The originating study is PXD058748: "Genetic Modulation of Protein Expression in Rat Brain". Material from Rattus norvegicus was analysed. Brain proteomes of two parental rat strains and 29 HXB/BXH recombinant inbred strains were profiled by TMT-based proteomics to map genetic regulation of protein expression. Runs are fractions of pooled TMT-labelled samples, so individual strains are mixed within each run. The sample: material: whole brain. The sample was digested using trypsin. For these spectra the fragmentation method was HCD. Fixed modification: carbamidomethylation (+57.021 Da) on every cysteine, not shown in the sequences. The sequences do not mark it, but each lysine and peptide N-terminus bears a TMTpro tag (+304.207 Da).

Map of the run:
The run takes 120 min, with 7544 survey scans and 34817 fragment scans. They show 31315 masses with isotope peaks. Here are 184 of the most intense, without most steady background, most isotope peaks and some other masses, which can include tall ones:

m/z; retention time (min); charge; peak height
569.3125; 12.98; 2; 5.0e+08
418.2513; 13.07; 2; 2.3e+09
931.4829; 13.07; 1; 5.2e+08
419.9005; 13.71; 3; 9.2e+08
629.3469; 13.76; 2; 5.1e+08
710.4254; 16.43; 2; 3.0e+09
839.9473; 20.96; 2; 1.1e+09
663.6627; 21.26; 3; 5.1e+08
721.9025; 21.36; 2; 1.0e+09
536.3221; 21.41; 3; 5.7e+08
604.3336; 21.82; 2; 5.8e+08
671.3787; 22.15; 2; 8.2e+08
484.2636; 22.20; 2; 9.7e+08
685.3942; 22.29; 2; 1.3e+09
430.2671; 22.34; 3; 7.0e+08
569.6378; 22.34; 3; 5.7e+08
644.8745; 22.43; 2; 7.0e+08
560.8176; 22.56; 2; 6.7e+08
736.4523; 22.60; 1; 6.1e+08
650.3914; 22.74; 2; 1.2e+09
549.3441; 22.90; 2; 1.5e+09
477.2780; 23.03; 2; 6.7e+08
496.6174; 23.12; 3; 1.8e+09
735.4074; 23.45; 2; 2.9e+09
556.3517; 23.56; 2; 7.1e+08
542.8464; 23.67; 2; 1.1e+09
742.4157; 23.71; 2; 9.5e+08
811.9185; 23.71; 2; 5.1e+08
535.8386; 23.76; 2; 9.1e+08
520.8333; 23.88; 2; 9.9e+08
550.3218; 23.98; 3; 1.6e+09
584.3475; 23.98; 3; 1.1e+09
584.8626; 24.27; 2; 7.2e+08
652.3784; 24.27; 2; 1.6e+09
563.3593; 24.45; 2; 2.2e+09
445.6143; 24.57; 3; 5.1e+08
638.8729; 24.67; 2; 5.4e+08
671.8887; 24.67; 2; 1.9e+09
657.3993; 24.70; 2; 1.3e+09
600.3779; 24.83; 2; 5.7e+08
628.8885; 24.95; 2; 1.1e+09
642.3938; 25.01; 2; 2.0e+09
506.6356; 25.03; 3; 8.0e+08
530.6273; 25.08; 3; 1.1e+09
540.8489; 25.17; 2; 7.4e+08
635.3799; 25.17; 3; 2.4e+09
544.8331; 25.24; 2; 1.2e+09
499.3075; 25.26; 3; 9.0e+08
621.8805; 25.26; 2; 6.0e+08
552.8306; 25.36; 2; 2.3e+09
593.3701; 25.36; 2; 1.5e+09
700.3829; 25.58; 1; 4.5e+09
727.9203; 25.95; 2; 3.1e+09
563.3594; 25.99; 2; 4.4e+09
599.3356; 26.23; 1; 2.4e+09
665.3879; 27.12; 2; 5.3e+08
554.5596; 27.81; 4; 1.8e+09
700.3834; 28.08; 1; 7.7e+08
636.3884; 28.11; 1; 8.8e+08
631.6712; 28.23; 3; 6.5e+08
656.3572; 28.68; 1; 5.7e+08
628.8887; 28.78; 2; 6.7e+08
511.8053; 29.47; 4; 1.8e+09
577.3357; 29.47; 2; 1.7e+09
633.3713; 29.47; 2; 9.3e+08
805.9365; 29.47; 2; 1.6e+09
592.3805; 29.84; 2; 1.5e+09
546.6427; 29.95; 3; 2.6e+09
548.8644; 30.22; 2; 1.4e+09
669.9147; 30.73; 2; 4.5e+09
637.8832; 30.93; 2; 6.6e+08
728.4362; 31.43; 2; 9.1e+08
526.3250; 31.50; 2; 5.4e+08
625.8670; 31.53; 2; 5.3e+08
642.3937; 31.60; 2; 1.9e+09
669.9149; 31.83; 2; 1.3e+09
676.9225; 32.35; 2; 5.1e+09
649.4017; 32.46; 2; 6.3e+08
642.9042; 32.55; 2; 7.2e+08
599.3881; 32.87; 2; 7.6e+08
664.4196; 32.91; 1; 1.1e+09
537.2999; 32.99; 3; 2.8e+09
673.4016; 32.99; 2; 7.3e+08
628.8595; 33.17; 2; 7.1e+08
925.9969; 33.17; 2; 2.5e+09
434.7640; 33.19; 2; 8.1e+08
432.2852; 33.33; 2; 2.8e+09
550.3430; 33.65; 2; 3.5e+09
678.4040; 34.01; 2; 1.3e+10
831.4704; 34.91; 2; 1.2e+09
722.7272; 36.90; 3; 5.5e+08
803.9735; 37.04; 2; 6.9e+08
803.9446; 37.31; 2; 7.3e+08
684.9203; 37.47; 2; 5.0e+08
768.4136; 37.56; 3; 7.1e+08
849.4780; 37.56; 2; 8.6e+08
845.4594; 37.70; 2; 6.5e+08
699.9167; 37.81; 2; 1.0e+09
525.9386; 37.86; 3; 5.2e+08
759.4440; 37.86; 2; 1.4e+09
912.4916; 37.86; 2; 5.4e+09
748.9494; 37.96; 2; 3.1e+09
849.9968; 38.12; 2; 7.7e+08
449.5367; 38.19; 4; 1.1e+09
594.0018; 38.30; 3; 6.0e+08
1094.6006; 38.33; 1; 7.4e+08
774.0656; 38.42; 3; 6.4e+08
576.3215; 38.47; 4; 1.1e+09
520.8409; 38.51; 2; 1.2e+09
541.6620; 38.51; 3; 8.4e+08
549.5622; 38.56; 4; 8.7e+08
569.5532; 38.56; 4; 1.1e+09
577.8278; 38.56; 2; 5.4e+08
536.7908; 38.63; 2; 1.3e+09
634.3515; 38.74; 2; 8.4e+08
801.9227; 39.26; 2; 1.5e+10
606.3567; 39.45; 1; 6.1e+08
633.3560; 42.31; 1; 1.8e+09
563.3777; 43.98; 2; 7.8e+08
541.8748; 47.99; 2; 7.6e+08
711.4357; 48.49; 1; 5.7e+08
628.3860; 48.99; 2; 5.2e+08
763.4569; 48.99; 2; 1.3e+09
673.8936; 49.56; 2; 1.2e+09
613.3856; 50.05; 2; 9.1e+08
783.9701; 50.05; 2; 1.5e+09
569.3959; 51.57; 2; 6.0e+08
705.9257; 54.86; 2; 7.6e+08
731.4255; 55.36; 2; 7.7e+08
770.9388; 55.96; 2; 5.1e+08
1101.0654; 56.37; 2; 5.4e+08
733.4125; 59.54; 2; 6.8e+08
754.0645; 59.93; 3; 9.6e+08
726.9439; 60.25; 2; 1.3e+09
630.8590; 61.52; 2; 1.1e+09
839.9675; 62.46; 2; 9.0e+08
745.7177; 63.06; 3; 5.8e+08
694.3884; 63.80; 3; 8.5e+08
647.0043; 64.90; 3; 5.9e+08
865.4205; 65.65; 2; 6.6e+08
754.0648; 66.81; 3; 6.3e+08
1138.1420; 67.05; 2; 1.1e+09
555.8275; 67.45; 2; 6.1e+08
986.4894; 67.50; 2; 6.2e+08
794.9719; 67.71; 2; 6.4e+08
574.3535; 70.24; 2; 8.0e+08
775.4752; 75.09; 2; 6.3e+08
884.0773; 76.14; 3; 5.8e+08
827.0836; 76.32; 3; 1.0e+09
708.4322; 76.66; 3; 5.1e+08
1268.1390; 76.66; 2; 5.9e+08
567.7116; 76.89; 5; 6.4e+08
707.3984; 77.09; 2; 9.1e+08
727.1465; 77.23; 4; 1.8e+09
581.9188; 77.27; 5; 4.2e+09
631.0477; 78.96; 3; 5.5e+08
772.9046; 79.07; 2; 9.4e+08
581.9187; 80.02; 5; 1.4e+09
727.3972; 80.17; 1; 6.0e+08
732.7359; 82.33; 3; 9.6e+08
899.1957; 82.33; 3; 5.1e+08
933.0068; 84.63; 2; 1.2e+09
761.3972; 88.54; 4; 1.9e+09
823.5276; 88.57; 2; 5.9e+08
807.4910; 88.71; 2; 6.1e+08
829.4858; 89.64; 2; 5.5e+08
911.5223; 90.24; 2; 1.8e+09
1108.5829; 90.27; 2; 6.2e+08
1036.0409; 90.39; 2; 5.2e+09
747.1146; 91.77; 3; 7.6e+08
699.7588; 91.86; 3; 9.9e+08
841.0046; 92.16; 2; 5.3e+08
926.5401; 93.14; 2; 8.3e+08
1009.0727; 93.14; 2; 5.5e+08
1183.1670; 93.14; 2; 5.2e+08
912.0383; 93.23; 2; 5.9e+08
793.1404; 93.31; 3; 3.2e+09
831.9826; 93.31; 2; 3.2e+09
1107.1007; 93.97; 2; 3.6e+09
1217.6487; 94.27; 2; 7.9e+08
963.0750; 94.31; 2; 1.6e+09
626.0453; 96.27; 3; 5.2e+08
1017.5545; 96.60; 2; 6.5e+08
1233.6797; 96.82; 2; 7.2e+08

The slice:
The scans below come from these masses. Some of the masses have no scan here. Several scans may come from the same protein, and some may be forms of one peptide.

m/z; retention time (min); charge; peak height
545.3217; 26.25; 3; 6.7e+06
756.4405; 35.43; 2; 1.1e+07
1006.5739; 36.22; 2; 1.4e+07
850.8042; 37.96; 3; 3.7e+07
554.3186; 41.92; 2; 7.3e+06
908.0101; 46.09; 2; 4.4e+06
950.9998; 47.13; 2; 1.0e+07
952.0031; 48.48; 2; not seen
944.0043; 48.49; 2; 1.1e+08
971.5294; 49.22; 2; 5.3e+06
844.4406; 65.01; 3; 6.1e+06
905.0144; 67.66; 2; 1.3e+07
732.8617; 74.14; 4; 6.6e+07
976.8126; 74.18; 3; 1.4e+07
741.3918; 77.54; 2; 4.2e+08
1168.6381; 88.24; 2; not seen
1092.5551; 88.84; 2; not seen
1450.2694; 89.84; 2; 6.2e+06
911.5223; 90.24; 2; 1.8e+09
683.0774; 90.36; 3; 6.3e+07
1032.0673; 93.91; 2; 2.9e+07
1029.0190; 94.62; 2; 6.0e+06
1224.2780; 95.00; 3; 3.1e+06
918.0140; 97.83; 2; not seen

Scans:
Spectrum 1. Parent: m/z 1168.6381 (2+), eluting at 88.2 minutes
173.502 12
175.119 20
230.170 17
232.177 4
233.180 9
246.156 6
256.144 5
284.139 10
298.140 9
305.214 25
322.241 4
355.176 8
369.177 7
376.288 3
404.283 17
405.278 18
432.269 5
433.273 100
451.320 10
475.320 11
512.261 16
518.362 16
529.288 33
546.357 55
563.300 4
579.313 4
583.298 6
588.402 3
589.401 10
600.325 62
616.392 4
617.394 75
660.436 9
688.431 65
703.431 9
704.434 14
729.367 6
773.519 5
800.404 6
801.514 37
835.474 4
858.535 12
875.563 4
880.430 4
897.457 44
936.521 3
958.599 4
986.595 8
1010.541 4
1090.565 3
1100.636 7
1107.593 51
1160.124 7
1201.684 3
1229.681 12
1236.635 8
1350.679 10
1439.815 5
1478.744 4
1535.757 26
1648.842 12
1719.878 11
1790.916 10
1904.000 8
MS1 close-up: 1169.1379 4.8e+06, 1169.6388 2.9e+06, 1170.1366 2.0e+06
Matched peaks: 175.119 y1 | 246.156 y2 | 529.288 y4 | 600.325 y5 | 729.367 y6 | 800.404 y7 | 897.457 y8 | 1010.541 y9 | 1107.593 y10 | 1236.635 y11 | 1350.679 y12 | 1478.744 y13 | 1535.757 y14 | 1648.842 y15 | 1719.878 y16 | 1790.916 y17 | 1904.000 y18 | 433.273 b1 | 546.357 b2 | 617.394 b3 | 688.431 b4 | 801.514 b5 | 858.535 b6 | 986.595 b7 | 1100.636 b8 | 1229.681 b9 | 1439.815 b11 | 512.261 y4-NH3 | 583.298 y5-NH3 | 880.430 y8-NH3 | 1090.565 y10-NH3 | 405.278 a1 | 518.362 a2 | 589.401 a3 | 660.436 a4 | 773.519 a5 | 958.599 a7 | 1201.684 a9 | 1160.124 precursor-NH3++ | 256.144 internal-PW-CO | 284.139 internal-PW | 298.140 internal-PAE | 355.176 internal-APW | 369.177 internal-PAEA | 579.313 internal-PLPAEA | 305.214 tag ion
Best hit: QLAALGQNEPLPAEAPWAR
Reliability: secure, 99%
Other contenders: none
Source protein: Rho guanine nucleotide exchange factor 2 (Arhgef2, Q5FVC2)

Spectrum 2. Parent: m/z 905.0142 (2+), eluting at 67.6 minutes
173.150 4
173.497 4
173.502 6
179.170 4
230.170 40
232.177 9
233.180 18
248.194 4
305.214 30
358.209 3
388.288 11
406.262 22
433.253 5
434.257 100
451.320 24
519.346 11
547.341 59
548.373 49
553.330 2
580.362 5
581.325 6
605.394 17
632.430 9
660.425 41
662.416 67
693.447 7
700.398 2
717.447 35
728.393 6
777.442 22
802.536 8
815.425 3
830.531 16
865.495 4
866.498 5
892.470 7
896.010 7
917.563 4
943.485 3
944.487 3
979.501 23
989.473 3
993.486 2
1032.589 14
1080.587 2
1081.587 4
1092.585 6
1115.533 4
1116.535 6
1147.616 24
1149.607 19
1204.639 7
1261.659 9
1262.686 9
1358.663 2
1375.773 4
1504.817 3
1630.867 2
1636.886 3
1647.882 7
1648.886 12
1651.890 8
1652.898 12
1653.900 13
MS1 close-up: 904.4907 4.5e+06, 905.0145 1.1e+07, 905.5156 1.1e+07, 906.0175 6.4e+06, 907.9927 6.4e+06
Matched peaks: 451.320 y1 | 548.373 y2 | 605.394 y3 | 662.416 y4 | 777.442 y5 | 892.470 y6 | 979.501 y7 | 1092.585 y8 | 1149.607 y9 | 1262.686 y10 | 1375.773 y11 | 434.257 b1 | 547.341 b2 | 660.425 b3 | 717.447 b4 | 830.531 b5 | 917.563 b6 | 1032.589 b7 | 1147.616 b8 | 1204.639 b9 | 1261.659 b10 | 406.262 a1 | 519.346 a2 | 632.430 a3 | 802.536 a5 | 896.010 precursor-H2O++ | 305.214 tag ion
Best hit: ELLGLSDDGGPK
Reliability: secure, 99%
Other contenders: none
Source protein: GTPase activating Rap/RanGAP domain-like 3 (Garnl3, A0A8I5ZUD1)
Apparently also in the isolation window: EFFSQGDLEK (2+, m/z 904.49): 580.362 y2 | 581.325 b2 | 693.447 y3 | 728.393 b3 | 815.425 b4 | 865.495 y5 | 943.485 b5 | 1080.587 y7 | 1115.533 b7

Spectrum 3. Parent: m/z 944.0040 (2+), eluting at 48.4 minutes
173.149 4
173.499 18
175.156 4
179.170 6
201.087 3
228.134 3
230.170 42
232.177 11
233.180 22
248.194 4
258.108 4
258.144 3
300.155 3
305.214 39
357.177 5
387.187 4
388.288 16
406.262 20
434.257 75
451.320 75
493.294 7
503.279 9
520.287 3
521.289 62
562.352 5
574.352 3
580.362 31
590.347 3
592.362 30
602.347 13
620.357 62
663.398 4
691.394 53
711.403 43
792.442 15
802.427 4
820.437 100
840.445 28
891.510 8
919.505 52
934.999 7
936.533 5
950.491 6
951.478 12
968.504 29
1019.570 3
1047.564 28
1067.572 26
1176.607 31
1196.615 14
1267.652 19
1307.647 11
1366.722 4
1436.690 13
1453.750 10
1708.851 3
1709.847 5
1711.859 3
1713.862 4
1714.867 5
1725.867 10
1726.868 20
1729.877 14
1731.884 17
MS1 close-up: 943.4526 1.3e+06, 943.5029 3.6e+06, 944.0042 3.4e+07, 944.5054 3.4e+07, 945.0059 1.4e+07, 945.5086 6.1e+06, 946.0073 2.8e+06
Matched peaks: 451.320 y1 | 580.362 y2 | 711.403 y3 | 840.445 y4 | 968.504 y5 | 1067.572 y6 | 1196.615 y7 | 1267.652 y8 | 1366.722 y9 | 1453.750 y10 | 434.257 b1 | 521.289 b2 | 620.357 b3 | 691.394 b4 | 820.437 b5 | 919.505 b6 | 1047.564 b7 | 1176.607 b8 | 1307.647 b9 | 1436.690 b10 | 562.352 y2-H2O | 950.491 y5-H2O | 951.478 y5-NH3 | 503.279 b2-H2O | 602.347 b3-H2O | 802.427 b5-H2O | 406.262 a1 | 493.294 a2 | 592.362 a3 | 663.398 a4 | 792.442 a5 | 891.510 a6 | 1019.570 a7 | 934.999 precursor-H2O++ | 201.087 internal-AE | 228.134 internal-VQ | 258.108 internal-QE | 258.144 internal-SVA | 300.155 internal-VAE | 357.177 internal-EVQ | 387.187 internal-SVAE | 305.214 tag ion
Best hit: ESVAEVQEMEK
Reliability: secure, 99%
Other contenders: none
Source protein: IQ motif and SEC7 domain-containing protein 1 (Iqsec1, A0A0G2JUG7)

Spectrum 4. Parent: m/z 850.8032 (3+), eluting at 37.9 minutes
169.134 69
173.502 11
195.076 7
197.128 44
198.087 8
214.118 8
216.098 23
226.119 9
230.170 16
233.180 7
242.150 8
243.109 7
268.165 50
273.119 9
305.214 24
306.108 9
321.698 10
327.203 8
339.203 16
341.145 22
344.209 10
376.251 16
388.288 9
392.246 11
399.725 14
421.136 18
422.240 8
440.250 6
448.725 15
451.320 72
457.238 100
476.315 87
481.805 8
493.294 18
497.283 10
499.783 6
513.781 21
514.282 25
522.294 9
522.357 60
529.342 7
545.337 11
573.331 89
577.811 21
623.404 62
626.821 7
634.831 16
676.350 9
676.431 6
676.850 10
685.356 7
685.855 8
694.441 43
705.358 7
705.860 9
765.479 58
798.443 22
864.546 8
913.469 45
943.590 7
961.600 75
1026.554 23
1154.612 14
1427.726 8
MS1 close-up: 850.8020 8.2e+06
Matched peaks: 451.320 y1 | 522.357 y2 | 623.404 y3 | 694.441 y4 | 765.479 y5 | 864.546 y6 | 961.600 y7 | 376.251 b1 | 676.431 y4-H2O | 943.590 y7-H2O | 573.331 b3-CH4SO | 798.443 b5-CH4SO | 913.469 b6-CH4SO | 1026.554 b7-CH4SO | 1154.612 b8-CH4SO | 242.150 internal-VAA | 268.165 internal-PVA | 273.119 internal-NTG | 339.203 internal-PVAA | 341.145 internal-PQD | 440.250 internal-PVAAT | 457.238 internal-LQNT | 305.214 tag ion
Best hit: AM[Oxidation]NPQDLQNTGVPVAATAK
Reliability: probable, 90%
Other contenders: none
Source protein: Rab3 GTPase-activating protein non-catalytic subunit (Rab3gap2, Q5U1Z0)

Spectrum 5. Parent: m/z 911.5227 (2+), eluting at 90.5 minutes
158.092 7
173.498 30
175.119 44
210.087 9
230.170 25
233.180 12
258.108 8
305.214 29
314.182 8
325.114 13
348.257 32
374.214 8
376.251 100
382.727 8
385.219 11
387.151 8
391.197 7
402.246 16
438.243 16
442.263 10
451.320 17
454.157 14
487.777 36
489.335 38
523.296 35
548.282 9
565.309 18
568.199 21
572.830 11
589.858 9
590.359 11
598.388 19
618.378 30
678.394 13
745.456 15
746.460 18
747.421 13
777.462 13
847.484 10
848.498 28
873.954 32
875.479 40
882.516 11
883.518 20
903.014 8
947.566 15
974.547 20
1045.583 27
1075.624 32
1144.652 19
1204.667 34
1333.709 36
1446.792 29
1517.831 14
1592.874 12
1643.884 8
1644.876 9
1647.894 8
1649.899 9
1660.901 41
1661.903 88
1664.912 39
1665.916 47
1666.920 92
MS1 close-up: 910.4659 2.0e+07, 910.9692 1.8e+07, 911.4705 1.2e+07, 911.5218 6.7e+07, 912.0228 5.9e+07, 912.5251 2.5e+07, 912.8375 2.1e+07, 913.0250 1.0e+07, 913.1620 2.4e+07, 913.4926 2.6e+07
Matched peaks: 175.119 y1 | 402.246 y4 | 565.309 y5 | 678.394 y6 | 777.462 y7 | 848.498 y8 | 947.566 y9 | 1075.624 y10 | 1204.667 y11 | 1333.709 y12 | 1446.792 y13 | 376.251 b1 | 489.335 b2 | 618.378 b3 | 747.421 b4 | 875.479 b5 | 974.547 b6 | 1045.583 b7 | 1144.652 b8 | 158.092 y1-NH3 | 314.182 y3-NH3 | 385.219 y4-NH3 | 548.282 y5-NH3 | 348.257 a1 | 847.484 a5 | 903.014 precursor-NH3++ | 258.108 internal-EQ | 387.151 internal-EEQ | 391.197 internal-YAGV | 305.214 tag ion
Best hit: AIEEQVAVIYAGVR
Reliability: secure, 99%
Other contenders: none
Source protein: ATP synthase F(1) complex subunit alpha, mitochondrial (Atp5f1a, P15999)

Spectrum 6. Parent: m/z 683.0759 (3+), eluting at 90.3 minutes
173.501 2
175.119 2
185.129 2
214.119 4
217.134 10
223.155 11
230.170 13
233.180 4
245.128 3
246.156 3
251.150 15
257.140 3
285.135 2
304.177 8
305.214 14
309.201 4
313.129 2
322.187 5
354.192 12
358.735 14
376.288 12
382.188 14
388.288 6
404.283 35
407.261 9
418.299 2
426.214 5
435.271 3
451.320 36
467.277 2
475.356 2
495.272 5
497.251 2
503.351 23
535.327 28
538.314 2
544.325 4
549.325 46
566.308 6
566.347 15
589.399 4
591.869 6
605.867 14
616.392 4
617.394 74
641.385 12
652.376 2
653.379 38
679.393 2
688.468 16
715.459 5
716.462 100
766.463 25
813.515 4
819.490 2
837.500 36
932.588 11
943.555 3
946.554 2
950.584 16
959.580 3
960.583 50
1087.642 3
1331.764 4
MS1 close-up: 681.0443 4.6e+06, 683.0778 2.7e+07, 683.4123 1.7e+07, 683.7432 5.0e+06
Matched peaks: 451.320 y1 | 566.347 y2 | 653.379 y3 | 766.463 y4 | 837.500 y5 | 950.584 y6 | 1087.642 y7 | 544.325 y7++ | 1331.764 y9 | 404.283 b1 | 503.351 b2 | 617.394 b3 | 716.462 b4 | 813.515 b5 | 960.583 b6 | 549.325 b7++ | 605.867 b8++ | 641.385 b9++ | 819.490 y5-H2O | 943.555 b6-NH3 | 376.288 a1 | 475.356 a2 | 589.399 a3 | 688.468 a4 | 932.588 a6 | 185.129 internal-LA | 214.119 internal-VN | 217.134 internal-PF-CO | 223.155 internal-HL-CO | 245.128 internal-PF | 251.150 internal-HL | 257.140 internal-FH-CO | 285.135 internal-FH | 322.187 internal-HLA | 382.188 internal-PFH | 435.271 internal-HLAL | 495.272 internal-PFHL | 566.308 internal-PFHLA | 679.393 internal-PFHLAL | 305.214 tag ion
Best hit: VVNVPFHLALSDK
Reliability: secure, 99%
Other contenders: none
Source protein: a variant or close relative of Rab3 GTPase-activating protein non-catalytic subunit (Rab3gap2, Q5U1Z0)

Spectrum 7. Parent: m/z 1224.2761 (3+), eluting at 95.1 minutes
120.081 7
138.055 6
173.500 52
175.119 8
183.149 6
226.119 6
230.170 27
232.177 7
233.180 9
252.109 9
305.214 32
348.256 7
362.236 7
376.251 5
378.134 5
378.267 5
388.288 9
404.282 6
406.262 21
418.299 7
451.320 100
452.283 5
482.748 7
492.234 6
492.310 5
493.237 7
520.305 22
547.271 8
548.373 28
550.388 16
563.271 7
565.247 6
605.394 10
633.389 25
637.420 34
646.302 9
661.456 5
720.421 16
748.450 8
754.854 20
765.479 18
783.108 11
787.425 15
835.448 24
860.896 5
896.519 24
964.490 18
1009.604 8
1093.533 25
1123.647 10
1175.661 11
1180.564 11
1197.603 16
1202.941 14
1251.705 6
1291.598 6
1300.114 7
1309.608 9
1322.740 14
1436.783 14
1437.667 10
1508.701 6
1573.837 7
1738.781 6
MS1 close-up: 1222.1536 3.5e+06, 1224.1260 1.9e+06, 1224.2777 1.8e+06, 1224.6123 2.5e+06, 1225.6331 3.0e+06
Matched peaks: 451.320 y1 | 550.388 y2 | 637.420 y3 | 765.479 y4 | 896.519 y5 | 1009.604 y6 | 1123.647 y7 | 1251.705 y8 | 1322.740 y9 | 1436.783 y10 | 1573.837 y11 | 787.425 y11++ | 406.262 b1 | 520.305 b2 | 633.389 b3 | 720.421 b4 | 835.448 b5 | 964.490 b6 | 1093.533 b7 | 1180.564 b8 | 1309.608 b9 | 1437.667 b10 | 1508.701 b11 | 1738.781 b13 | 748.450 y4-NH3 | 1291.598 b9-H2O | 378.267 a1 | 492.310 a2 | 605.394 a3 | 1202.941 precursor-CH4SO+++ | 252.109 internal-HN | 378.134 internal-TEM[Oxidation] | 305.214 tag ion
Best hit: TNISDEESEQATEM[Oxidation]LVHNAQNLMQSVK
Reliability: secure, 99%
Other contenders: none
Source protein: Vinculin (Vcl, P85972)

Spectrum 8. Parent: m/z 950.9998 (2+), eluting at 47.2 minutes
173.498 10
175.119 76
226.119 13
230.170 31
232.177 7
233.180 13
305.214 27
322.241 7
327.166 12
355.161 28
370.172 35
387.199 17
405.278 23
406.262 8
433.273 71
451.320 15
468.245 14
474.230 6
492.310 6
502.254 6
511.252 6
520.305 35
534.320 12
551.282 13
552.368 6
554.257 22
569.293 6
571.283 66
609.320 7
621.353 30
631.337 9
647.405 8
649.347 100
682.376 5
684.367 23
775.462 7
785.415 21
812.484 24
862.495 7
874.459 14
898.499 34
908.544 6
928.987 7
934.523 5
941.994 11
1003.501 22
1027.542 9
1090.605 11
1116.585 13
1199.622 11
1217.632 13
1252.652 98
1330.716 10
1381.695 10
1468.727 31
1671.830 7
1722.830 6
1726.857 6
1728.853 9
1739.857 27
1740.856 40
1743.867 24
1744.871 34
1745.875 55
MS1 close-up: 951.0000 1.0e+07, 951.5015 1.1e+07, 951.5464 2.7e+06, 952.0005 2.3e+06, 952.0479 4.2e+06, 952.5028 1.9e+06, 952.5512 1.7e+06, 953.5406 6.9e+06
Matched peaks: 175.119 y1 | 387.199 y3 | 474.230 y4 | 571.283 y5 | 684.367 y6 | 785.415 y7 | 898.499 y8 | 1027.542 y9 | 1252.652 y11 | 1381.695 y12 | 1468.727 y13 | 433.273 b1 | 520.305 b2 | 649.347 b3 | 874.459 b5 | 1003.501 b6 | 1116.585 b7 | 1217.632 b8 | 1330.716 b9 | 370.172 y3-NH3 | 554.257 y5-NH3 | 569.293 y10-H2O++ | 631.337 b3-H2O | 1199.622 b8-H2O | 405.278 a1 | 492.310 a2 | 621.353 a3 | 941.994 precursor-H2O++ | 226.119 internal-PQ | 355.161 internal-EPQ | 468.245 internal-PQEI | 682.376 internal-PQEITL | 305.214 tag ion
Best hit: QSEPQEITLPSPDR
Reliability: secure, 99%
Other contenders: none
Source protein: Tenascin (Tnc, A0A8I6ARC1)

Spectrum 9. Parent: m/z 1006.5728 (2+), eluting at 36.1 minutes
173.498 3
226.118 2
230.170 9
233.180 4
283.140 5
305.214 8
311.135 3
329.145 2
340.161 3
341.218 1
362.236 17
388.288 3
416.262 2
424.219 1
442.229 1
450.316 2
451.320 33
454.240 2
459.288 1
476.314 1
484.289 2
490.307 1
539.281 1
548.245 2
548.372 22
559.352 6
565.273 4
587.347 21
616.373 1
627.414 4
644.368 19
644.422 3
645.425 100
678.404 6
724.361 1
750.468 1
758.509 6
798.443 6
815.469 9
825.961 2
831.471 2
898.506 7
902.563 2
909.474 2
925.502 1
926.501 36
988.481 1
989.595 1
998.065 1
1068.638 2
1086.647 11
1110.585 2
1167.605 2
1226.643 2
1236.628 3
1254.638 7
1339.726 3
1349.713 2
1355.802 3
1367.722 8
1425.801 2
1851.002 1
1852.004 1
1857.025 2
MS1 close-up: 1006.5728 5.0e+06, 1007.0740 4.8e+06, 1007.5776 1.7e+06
Matched peaks: 451.320 y1 | 548.372 y2 | 645.425 y3 | 758.509 y4 | 902.563 y6 | 989.595 y7 | 1086.647 y8 | 1425.801 y12 | 825.961 y14++ | 362.236 b1 | 459.288 b2 | 587.347 b3 | 644.368 b4 | 798.443 b6 | 926.501 b7 | 1110.585 b9 | 1167.605 b10 | 1254.638 b11 | 1367.722 b12 | 627.414 y3-H2O | 1068.638 y8-H2O | 909.474 b7-NH3 | 1236.628 b11-H2O | 1349.713 b12-H2O | 559.352 a3 | 616.373 a4 | 898.506 a7 | 1226.643 a11 | 1339.726 a12 | 998.065 precursor-NH3++ | 226.118 internal-PQ | 283.140 internal-PQG | 329.145 internal-PSGS | 340.161 internal-QGPG | 442.229 internal-PSGSL | 539.281 internal-PSGSLP | 565.273 internal-PQGPGQ | 305.214 tag ion
Best hit: GPQGPGQPSGSLPPK
Reliability: secure, 99%
Other contenders: none
Source protein: Protein bassoon (Bsn, O88778)

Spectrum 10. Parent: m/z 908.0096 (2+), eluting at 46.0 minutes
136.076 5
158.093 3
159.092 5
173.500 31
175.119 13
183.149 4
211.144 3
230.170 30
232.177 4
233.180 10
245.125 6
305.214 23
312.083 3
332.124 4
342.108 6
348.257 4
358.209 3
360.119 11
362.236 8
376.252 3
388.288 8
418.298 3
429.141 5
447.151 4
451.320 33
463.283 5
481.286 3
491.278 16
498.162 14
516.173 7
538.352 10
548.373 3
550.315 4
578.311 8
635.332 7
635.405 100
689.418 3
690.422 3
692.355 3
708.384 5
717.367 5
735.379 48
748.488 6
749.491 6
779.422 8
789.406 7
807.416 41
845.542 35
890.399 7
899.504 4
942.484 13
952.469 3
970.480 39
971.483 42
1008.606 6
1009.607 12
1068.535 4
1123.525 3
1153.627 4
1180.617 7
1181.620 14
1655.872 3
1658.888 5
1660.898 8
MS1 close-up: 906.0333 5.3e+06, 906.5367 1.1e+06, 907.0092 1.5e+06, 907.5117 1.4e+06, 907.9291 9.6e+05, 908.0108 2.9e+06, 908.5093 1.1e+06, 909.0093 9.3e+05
Matched peaks: 451.320 y1 | 538.352 y2 | 635.405 y3 | 748.488 y4 | 845.542 y5 | 1008.606 y6 | 362.236 b1 | 491.278 b2 | 578.311 b3 | 635.332 b4 | 807.416 b6 | 970.480 b7 | 1180.617 b9 | 789.406 b6-H2O | 952.469 b7-H2O | 463.283 a2 | 550.315 a3 | 779.422 a6 | 942.484 a7 | 899.504 precursor-NH3++ | 183.149 internal-PL-CO | 211.144 internal-PL | 136.076 imm(Y) | 305.214 tag ion | 971.483 b7 13C
Best hit: GESGTAYPLPSK
Reliability: secure, 99%
Other contenders: none
Source protein: Protein TANC1 (Tanc1, Q6F6B3)

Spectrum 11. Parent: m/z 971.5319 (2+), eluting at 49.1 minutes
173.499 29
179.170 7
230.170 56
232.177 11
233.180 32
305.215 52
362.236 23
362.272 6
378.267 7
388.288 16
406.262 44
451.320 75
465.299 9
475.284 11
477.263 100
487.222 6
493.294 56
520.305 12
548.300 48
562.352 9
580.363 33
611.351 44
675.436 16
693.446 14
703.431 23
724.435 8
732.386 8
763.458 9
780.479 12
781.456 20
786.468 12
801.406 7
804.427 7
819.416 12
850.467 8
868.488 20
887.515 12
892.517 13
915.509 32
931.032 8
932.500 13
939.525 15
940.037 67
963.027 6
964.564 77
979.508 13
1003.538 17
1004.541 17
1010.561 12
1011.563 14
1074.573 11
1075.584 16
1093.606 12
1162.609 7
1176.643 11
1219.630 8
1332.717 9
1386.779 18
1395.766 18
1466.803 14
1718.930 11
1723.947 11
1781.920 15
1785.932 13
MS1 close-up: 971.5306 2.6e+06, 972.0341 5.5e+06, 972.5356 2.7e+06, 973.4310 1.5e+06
Matched peaks: 451.320 y1 | 611.351 y2 | 724.435 y3 | 781.456 y4 | 868.488 y5 | 939.525 y6 | 1010.561 y7 | 362.236 b1 | 477.263 b2 | 548.300 b3 | 732.386 b5 | 819.416 b6 | 932.500 b7 | 1003.538 b8 | 1074.573 b9 | 801.406 b6-H2O | 520.305 a3 | 963.027 precursor-NH3++ | 305.215 tag ion | 1004.541 b8 13C | 1011.563 y7 13C
Best hit: GDAPSSLAASGICK
Reliability: secure, 99%
Other contenders: none
Source protein: GTPase activating Rap/RanGAP domain-like 3 (Garnl3, A0A8I5ZUD1)

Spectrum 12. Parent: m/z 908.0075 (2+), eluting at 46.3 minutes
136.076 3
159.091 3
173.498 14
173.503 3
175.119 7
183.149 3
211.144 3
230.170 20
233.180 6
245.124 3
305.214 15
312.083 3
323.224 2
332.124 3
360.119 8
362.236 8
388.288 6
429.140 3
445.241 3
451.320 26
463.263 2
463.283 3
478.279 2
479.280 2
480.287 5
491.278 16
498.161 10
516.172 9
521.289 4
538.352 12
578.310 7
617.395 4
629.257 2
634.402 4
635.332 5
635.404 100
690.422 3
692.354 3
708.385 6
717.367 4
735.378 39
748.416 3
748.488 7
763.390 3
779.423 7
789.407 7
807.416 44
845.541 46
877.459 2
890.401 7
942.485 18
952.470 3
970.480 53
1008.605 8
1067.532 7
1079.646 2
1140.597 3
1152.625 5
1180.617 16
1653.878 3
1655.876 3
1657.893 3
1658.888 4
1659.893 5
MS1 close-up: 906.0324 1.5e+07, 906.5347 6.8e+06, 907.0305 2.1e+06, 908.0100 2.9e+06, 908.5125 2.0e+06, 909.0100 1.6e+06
Same precursor as scan 10 and at about the same time. The peaks in common include scan 10's b7, b9, y1, y2, y3, y4, y5 and y6.
Matched peaks: 451.320 y1 | 538.352 y2 | 635.404 y3 | 748.488 y4 | 845.541 y5 | 1008.605 y6 | 1079.646 y7 | 362.236 b1 | 491.278 b2 | 578.310 b3 | 635.332 b4 | 807.416 b6 | 970.480 b7 | 1067.532 b8 | 1180.617 b9 | 617.395 y3-H2O | 789.407 b6-H2O | 952.470 b7-H2O | 463.283 a2 | 779.423 a6 | 942.485 a7 | 1152.625 a9 | 183.149 internal-PL-CO | 211.144 internal-PL | 445.241 internal-AYPL | 136.076 imm(Y) | 305.214 tag ion
Best hit: GESGTAYPLPSK
Reliability: secure, 99%
Other contenders: none
Source protein: Protein TANC1 (Tanc1, Q6F6B3)

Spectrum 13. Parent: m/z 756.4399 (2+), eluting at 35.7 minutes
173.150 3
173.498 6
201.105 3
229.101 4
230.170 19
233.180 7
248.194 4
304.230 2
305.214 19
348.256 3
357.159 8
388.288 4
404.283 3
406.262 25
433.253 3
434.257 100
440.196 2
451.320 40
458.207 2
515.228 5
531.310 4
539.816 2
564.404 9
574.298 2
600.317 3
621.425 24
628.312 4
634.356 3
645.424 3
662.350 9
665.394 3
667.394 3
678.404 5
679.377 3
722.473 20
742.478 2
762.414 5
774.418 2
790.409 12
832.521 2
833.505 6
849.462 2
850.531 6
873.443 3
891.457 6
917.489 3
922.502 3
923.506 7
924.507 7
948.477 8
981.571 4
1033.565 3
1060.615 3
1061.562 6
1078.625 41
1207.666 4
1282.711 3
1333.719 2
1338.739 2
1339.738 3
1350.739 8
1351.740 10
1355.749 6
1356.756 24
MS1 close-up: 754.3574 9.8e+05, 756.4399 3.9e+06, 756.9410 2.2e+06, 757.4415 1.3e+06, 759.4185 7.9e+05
Matched peaks: 451.320 y1 | 564.404 y2 | 621.425 y3 | 722.473 y4 | 850.531 y5 | 981.571 y6 | 1078.625 y7 | 539.816 y7++ | 434.257 b1 | 531.310 b2 | 662.350 b3 | 790.409 b4 | 891.457 b5 | 948.477 b6 | 1061.562 b7 | 832.521 y5-H2O | 833.505 y5-NH3 | 1060.615 y7-H2O | 873.443 b5-H2O | 406.262 a1 | 634.356 a3 | 762.414 a4 | 1033.565 a7 | 201.105 internal-PM-CO | 229.101 internal-PM | 357.159 internal-PMQ | 458.207 internal-PMQT | 515.228 internal-PMQTG | 628.312 internal-PMQTGI | 305.214 tag ion
Best hit: EPMQTGIK
Reliability: secure, 99%
Other contenders: none
Source protein: ATP synthase F(1) complex subunit alpha, mitochondrial (Atp5f1a, P15999)

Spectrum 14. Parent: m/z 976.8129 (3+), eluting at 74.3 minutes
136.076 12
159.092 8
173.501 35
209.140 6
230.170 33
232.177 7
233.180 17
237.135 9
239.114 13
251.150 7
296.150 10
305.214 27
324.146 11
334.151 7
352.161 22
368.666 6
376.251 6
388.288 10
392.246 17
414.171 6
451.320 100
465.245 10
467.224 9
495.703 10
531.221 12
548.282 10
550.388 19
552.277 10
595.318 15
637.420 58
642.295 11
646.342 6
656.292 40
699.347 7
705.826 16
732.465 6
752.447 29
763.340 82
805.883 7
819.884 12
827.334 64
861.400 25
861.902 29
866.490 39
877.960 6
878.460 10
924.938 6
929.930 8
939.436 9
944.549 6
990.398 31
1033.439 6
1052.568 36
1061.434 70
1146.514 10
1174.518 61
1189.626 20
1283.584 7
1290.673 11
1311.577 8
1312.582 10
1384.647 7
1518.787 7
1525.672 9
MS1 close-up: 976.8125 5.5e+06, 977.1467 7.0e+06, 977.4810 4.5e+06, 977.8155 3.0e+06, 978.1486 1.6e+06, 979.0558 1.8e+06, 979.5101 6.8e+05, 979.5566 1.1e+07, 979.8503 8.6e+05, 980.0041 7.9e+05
Matched peaks: 451.320 y1 | 550.388 y2 | 637.420 y3 | 752.447 y4 | 866.490 y5 | 1052.568 y6 | 1189.626 y7 | 595.318 y7++ | 1290.673 y8 | 1518.787 y10 | 877.960 y12++ | 392.246 b1 | 552.277 b2 | 827.334 b4 | 990.398 b5 | 1061.434 b6 | 1174.518 b7 | 1311.577 b8 | 656.292 b8++ | 705.826 b9++ | 1525.672 b10 | 763.340 b10++ | 819.884 b11++ | 1146.514 b16++ | 861.400 b12-H2O++ | 929.930 b13-H2O++ | 1033.439 a6 | 1283.584 a8 | 209.140 internal-HV-CO | 237.135 internal-HV | 239.114 internal-TH | 251.150 internal-LH | 296.150 internal-HW-CO | 324.146 internal-HW | 352.161 internal-HVD | 465.245 internal-LHVD | 467.224 internal-DITH | 136.076 imm(Y) | 159.092 imm(W) | 305.214 tag ion | 861.902 b12-H2O++ 13C | 878.460 y12++ 13C | 1312.582 b8 13C
Best hit: SCCDYALHVDITHWNDSVK
Reliability: secure, 99%
Other contenders: none
Source protein: Dihydropyrimidinase-related protein 3 (Dpysl3, Q62952)

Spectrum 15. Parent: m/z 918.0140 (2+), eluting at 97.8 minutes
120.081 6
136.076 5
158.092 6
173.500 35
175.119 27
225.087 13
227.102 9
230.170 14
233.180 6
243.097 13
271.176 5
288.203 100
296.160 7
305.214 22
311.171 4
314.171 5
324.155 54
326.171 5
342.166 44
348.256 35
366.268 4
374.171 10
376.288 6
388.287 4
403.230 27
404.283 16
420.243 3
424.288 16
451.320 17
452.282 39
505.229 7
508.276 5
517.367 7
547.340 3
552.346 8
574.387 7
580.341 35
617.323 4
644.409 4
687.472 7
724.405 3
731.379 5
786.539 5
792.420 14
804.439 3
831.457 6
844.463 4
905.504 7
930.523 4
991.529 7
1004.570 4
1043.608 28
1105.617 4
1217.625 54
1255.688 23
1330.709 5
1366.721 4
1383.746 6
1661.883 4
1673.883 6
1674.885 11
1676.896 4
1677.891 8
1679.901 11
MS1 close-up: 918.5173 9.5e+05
Matched peaks: 175.119 y1 | 288.203 y2 | 403.230 y3 | 617.323 y5 | 831.457 y7 | 930.523 y8 | 1043.608 y9 | 1255.688 y11 | 1383.746 y12 | 452.282 b1 | 580.341 b2 | 792.420 b4 | 905.504 b5 | 1004.570 b6 | 1105.617 b7 | 158.092 y1-NH3 | 271.176 y2-NH3 | 1366.721 y12-NH3 | 424.288 a1 | 552.346 a2 | 326.171 internal-PDL | 120.081 imm(F) | 305.214 tag ion
Best hit: FQPDLVTIVDDLR
Reliability: secure, 99%
Other contenders: none
Source protein: ubiquitinyl hydrolase 1 (Usp24, A0A8I6A2B7)

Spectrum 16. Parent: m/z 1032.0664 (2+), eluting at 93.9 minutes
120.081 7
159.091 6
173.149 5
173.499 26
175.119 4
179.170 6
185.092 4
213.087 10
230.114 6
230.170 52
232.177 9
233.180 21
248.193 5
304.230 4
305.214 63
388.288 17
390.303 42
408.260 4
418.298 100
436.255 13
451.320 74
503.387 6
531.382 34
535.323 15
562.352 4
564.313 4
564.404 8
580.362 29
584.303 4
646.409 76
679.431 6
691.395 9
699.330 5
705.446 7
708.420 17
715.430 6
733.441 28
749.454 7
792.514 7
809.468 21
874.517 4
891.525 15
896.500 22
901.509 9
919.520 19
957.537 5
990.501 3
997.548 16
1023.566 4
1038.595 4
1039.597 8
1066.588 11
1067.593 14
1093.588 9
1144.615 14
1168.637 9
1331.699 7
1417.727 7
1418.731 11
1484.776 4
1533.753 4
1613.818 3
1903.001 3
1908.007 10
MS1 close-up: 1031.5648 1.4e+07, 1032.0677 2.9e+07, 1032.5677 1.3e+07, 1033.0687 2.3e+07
Matched peaks: 451.320 y1 | 580.362 y2 | 708.420 y3 | 809.468 y4 | 896.500 y5 | 997.548 y6 | 1144.615 y7 | 1417.727 y9 | 418.298 b1 | 531.382 b2 | 646.409 b3 | 733.441 b4 | 919.520 b5 | 1066.588 b6 | 562.352 y2-H2O | 691.395 y3-NH3 | 715.430 b4-H2O | 901.509 b5-H2O | 390.303 a1 | 503.387 a2 | 705.446 a4 | 891.525 a5 | 1038.595 a6 | 230.114 internal-TQ | 120.081 imm(F) | 159.091 imm(W) | 305.214 tag ion | 1067.593 b6 13C | 1418.731 y9 13C
Best hit: LLDSWFTSTQEK
Reliability: secure, 99%
Other contenders: none
Source protein: Protein jagunal homolog 1 (Jagn1, Q4KM64)

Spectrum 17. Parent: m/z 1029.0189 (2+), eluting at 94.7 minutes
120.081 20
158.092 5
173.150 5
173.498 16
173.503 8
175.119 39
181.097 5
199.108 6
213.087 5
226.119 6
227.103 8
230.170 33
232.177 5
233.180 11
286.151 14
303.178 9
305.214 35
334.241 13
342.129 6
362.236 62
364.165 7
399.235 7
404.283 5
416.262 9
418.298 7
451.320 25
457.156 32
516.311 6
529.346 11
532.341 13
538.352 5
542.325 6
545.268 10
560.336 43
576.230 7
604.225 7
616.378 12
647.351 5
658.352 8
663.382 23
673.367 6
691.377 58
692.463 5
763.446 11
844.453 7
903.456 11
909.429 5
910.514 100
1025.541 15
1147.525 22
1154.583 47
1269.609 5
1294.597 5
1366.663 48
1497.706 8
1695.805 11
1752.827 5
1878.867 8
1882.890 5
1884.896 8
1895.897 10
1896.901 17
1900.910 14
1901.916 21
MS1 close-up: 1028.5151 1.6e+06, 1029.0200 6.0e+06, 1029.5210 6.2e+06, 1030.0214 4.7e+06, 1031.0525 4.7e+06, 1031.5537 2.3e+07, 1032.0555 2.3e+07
Matched peaks: 175.119 y1 | 303.178 y2 | 416.262 y3 | 529.346 y4 | 616.378 y5 | 763.446 y6 | 910.514 y7 | 1025.541 y8 | 1154.583 y9 | 1269.609 y10 | 1366.663 y11 | 1497.706 y12 | 1695.805 y14 | 362.236 b1 | 560.336 b3 | 691.377 b4 | 903.456 b6 | 1147.525 b8 | 1294.597 b9 | 158.092 y1-NH3 | 286.151 y2-NH3 | 399.235 y3-NH3 | 542.325 b3-H2O | 673.367 b4-H2O | 334.241 a1 | 532.341 a3 | 663.382 a4 | 181.097 internal-PT-H2O | 199.108 internal-PT | 213.087 internal-PD | 342.129 internal-PDE | 457.156 internal-PDED | 604.225 internal-PDEDF | 120.081 imm(F) | 305.214 tag ion
Best hit: GPTMPDEDFFSLIQR
Reliability: secure, 99%
Other contenders: none
Source protein: G-protein-signaling modulator 1 (Gpsm1, Q9R080)

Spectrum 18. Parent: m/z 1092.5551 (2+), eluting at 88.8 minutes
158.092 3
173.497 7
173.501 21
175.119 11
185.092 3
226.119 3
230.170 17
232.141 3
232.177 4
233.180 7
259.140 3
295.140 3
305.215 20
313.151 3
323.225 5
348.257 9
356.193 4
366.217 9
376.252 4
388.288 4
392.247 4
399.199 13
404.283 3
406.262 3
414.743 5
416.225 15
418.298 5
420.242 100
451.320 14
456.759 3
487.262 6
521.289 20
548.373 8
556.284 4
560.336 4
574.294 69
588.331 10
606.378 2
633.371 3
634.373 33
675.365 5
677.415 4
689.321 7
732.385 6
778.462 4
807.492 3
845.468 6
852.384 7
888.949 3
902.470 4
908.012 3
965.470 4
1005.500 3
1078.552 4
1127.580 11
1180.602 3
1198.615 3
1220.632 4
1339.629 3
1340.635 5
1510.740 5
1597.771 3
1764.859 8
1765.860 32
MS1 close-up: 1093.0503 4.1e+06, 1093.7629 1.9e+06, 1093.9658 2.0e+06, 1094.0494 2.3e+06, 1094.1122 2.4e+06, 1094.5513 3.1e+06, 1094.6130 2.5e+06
Matched peaks: 175.119 y1 | 232.141 y2 | 416.225 y4 | 487.262 y5 | 574.294 y6 | 689.321 y7 | 852.384 y8 | 965.470 y9 | 1078.552 y10 | 1339.629 y12 | 1764.859 y17 | 420.242 b1 | 588.331 b3 | 675.365 b4 | 732.385 b5 | 845.468 b6 | 1005.500 b7 | 158.092 y1-NH3 | 399.199 y4-NH3 | 556.284 y6-H2O | 392.247 a1 | 560.336 a3 | 185.092 internal-PS | 313.151 internal-PASG | 305.215 tag ion | 1340.635 y12 13C
Best hit: DPASGICTLLYDSAPSGR
Reliability: probable, 90%
Other contenders: none
Source protein: Phosphorylase b kinase regulatory subunit alpha, skeletal muscle isoform (Phka1, Q64649)

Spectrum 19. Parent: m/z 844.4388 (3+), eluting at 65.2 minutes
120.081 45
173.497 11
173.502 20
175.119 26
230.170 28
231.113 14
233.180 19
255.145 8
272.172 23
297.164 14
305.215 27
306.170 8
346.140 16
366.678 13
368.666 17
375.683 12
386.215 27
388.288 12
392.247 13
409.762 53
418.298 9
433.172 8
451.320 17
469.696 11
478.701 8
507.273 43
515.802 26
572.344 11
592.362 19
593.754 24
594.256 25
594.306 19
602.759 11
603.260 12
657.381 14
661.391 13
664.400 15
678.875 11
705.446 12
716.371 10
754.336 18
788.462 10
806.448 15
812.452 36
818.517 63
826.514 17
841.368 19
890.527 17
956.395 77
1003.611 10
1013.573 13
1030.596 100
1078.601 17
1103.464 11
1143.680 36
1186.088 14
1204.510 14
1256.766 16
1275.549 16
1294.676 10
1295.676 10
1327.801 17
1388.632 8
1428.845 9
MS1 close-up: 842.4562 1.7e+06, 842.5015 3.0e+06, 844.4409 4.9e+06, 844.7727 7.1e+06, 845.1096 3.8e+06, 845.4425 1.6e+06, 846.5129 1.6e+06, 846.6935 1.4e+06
Matched peaks: 175.119 y1 | 386.215 y3 | 818.517 y4 | 409.762 y4++ | 1030.596 y6 | 515.802 y6++ | 1143.680 y7 | 572.344 y7++ | 1256.766 y8 | 1327.801 y9 | 664.400 y9++ | 1428.845 y10 | 788.462 y11++ | 392.247 b1 | 507.273 b2 | 594.306 b3 | 754.336 b4 | 841.368 b5 | 956.395 b6 | 1103.464 b7 | 1204.510 b8 | 1275.549 b9 | 1388.632 b10 | 1013.573 y6-NH3 | 120.081 imm(F) | 305.215 tag ion
Best hit: SDSCSDFTAILPDKPNR
Reliability: probable, 95%
Other contenders: none
Source protein: Regulator of G-protein signaling 8 (Rgs8, P49804)

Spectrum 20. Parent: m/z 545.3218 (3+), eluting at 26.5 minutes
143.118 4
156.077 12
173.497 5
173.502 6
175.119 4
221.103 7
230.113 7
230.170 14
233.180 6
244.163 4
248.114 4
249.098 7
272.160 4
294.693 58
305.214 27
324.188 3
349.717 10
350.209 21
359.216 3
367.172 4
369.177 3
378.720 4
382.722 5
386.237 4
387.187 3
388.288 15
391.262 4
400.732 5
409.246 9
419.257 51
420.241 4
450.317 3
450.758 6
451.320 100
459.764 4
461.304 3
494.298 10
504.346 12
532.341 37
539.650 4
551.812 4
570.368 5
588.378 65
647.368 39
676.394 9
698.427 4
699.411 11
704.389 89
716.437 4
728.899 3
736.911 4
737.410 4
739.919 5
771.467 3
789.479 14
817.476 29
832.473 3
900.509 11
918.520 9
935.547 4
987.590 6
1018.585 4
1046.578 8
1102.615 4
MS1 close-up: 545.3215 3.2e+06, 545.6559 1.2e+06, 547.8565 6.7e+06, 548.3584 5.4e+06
Matched peaks: 451.320 y1 | 588.378 y2 | 294.693 y2++ | 1102.615 y6 | 551.812 y6++ | 419.257 b1 | 532.341 b2 | 704.389 b4 | 1046.578 b6 | 570.368 y2-H2O | 391.262 a1 | 504.346 a2 | 676.394 a4 | 817.476 precursor++ | 305.214 tag ion
Best hit: NLGDRWHK
Reliability: favoured, 75%
Other contenders: none
Source protein: Ribose-5-phosphate isomerase (Rpia, D4A7L6), if the peptide is right

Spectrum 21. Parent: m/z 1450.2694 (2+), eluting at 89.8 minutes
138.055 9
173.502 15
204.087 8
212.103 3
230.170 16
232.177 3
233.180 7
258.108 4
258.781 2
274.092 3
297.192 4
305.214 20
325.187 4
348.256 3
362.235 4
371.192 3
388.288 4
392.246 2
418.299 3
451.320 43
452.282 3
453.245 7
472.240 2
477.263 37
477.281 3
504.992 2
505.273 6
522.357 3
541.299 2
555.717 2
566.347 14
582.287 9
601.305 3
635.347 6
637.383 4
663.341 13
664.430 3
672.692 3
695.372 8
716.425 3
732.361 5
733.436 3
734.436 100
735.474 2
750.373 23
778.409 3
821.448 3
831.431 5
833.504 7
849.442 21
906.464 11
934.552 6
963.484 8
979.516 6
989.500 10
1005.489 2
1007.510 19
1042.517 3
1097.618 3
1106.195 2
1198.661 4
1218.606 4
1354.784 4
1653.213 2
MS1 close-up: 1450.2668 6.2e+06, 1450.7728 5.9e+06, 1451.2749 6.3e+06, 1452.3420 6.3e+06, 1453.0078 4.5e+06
Matched peaks: 451.320 y1 | 566.347 y2 | 637.383 y3 | 734.436 y4 | 833.504 y5 | 934.552 y6 | 1097.618 y7 | 1198.661 y8 | 362.235 b1 | 477.263 b2 | 663.341 b3 | 750.373 b4 | 849.442 b5 | 906.464 b6 | 1007.510 b7 | 1218.606 b10 | 716.425 y4-H2O | 732.361 b4-H2O | 831.431 b5-H2O | 989.500 b7-H2O | 635.347 a3 | 821.448 a5 | 979.516 a7 | 212.103 internal-PGG | 258.108 internal-QE | 325.187 internal-PGGI | 371.192 internal-IQE | 453.245 internal-PGGIQ | 472.240 internal-QEIT | 582.287 internal-PGGIQE | 305.214 tag ion
Best hit: GDWSVGTPGGIQEITYTVPADK
Reliability: secure, 99%
Other contenders: none
Source protein: Far upstream element binding protein 3 (Fubp3, G3V829)

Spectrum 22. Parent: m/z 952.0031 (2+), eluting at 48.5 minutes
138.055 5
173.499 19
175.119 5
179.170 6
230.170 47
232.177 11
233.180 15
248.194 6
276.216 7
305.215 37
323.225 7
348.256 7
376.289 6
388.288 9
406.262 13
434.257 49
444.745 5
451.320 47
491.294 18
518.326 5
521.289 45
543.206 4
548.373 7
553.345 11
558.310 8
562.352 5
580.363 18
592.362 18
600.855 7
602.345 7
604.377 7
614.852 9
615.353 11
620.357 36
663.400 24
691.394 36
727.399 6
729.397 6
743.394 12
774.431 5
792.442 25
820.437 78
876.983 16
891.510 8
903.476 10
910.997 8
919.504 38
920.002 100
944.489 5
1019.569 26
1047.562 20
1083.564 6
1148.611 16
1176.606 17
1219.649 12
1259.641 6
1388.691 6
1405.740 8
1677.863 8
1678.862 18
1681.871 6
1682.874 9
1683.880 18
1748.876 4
Against scan 3, the neutral mass is about 16.00 Da heavier. The peaks in common include scan 3's b3, b4, b5, b6, b7, b8, y1 and y2. Moved by the same mass: scan 3's y3 to 727.399, y6 to 1083.564.
Matched peaks: 451.320 y1 | 580.363 y2 | 727.399 y3 | 1083.564 y6 | 434.257 b1 | 521.289 b2 | 620.357 b3 | 691.394 b4 | 820.437 b5 | 919.504 b6 | 1047.562 b7 | 1176.606 b8 | 562.352 y2-H2O | 1219.649 y8-CH4SO | 1405.740 y10-CH4SO | 602.345 b3-H2O | 1259.641 b9-CH4SO | 1388.691 b10-CH4SO | 406.262 a1 | 592.362 a3 | 663.400 a4 | 792.442 a5 | 891.510 a6 | 1019.569 a7 | 1148.611 a8 | 920.002 precursor-CH4SO++ | 305.215 tag ion
Best hit: ESVAEVQEM[Oxidation]EK
Reliability: secure, 99%
Other contenders: none
Source protein: IQ motif and SEC7 domain-containing protein 1 (Iqsec1, A0A0G2JUG7)

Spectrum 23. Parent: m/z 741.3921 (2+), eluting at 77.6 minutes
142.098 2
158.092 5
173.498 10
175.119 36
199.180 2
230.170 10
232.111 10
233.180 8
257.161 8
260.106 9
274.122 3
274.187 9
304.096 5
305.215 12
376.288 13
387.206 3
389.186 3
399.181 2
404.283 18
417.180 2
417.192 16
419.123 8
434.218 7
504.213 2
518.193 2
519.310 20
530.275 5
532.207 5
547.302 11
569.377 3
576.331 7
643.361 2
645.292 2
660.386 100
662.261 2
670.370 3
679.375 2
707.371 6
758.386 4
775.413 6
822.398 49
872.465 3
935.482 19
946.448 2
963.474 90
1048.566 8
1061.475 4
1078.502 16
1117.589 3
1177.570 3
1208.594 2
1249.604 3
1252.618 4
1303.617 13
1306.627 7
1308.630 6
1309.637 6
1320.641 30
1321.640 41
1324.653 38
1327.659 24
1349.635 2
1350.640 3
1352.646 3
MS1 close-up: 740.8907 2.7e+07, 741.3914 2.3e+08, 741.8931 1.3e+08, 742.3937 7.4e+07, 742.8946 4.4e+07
Matched peaks: 175.119 y1 | 274.187 y2 | 434.218 y3 | 547.302 y4 | 660.386 y5 | 775.413 y6 | 963.474 y8 | 1078.502 y9 | 404.283 b1 | 519.310 b2 | 576.331 b3 | 707.371 b4 | 822.398 b5 | 935.482 b6 | 1048.566 b7 | 1208.594 b8 | 158.092 y1-NH3 | 257.161 y2-NH3 | 417.192 y3-NH3 | 530.275 y4-NH3 | 643.361 y5-NH3 | 758.386 y6-NH3 | 946.448 y8-NH3 | 1061.475 y9-NH3 | 376.288 a1 | 679.375 a4 | 232.111 internal-CV-CO | 260.106 internal-CV | 274.122 internal-LC | 304.096 internal-DGM | 387.206 internal-ILC | 417.180 internal-GMDI | 419.123 internal-DGMD | 305.215 tag ion
Best hit: VDGMDILCVR
Reliability: secure, 99%
Other contenders: none
Source protein: Pyruvate dehydrogenase E1 component subunit alpha, somatic form, mitochondrial (Pdha1, P26284)

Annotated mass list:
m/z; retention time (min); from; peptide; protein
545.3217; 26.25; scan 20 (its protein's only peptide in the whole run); NLGDRWHK (uncertain); Rpia, if the peptide is right (rests on one peptide)
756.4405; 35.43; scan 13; EPMQTGIK; Atp5f1a
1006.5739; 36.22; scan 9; GPQGPGQPSGSLPPK; Bsn
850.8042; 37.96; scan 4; AM[Oxidation]NPQDLQNTGVPVAATAK; Rab3gap2
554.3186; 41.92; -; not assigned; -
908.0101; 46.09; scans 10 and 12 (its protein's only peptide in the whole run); GESGTAYPLPSK; Tanc1 (rests on one peptide)
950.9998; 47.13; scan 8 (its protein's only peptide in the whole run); QSEPQEITLPSPDR; Tnc (rests on one peptide)
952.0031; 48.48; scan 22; ESVAEVQEM[Oxidation]EK; Iqsec1
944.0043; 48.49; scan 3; ESVAEVQEMEK; Iqsec1
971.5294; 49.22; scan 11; GDAPSSLAASGICK; Garnl3
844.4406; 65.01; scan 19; SDSCSDFTAILPDKPNR; Rgs8
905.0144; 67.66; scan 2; ELLGLSDDGGPK; Garnl3
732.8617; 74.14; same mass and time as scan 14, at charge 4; SCCDYALHVDITHWNDSVK; Dpysl3
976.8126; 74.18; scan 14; SCCDYALHVDITHWNDSVK; Dpysl3
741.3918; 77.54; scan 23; VDGMDILCVR; Pdha1
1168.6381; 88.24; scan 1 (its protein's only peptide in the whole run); QLAALGQNEPLPAEAPWAR; Arhgef2 (rests on one peptide)
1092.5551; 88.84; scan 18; DPASGICTLLYDSAPSGR; Phka1
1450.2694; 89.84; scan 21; GDWSVGTPGGIQEITYTVPADK; Fubp3
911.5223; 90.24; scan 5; AIEEQVAVIYAGVR; Atp5f1a
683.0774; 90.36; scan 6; VVNVPFHLALSDK; a variant or close relative of Rab3gap2
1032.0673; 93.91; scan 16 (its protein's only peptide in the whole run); LLDSWFTSTQEK; Jagn1 (rests on one peptide)
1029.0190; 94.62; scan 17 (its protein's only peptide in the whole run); GPTMPDEDFFSLIQR; Gpsm1 (rests on one peptide)
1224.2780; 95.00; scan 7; TNISDEESEQATEM[Oxidation]LVHNAQNLMQSVK; Vcl
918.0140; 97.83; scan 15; FQPDLVTIVDDLR; Usp24

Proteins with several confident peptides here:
- Scans 2 and 11: 2 peptides of GTPase activating Rap/RanGAP domain-like 3 (Garnl3, A0A8I5ZUD1). These scans cover residues 563-576 and 1014-1025 of its 1116 residues.
- Scans 4 and 6: 2 peptides of Rab3 GTPase-activating protein non-catalytic subunit (Rab3gap2, Q5U1Z0) or of its close relatives.
- Scans 5 and 13: 2 peptides of ATP synthase F(1) complex subunit alpha, mitochondrial (Atp5f1a, P15999). These scans cover residues 187-194 and 480-493 of its 553 residues.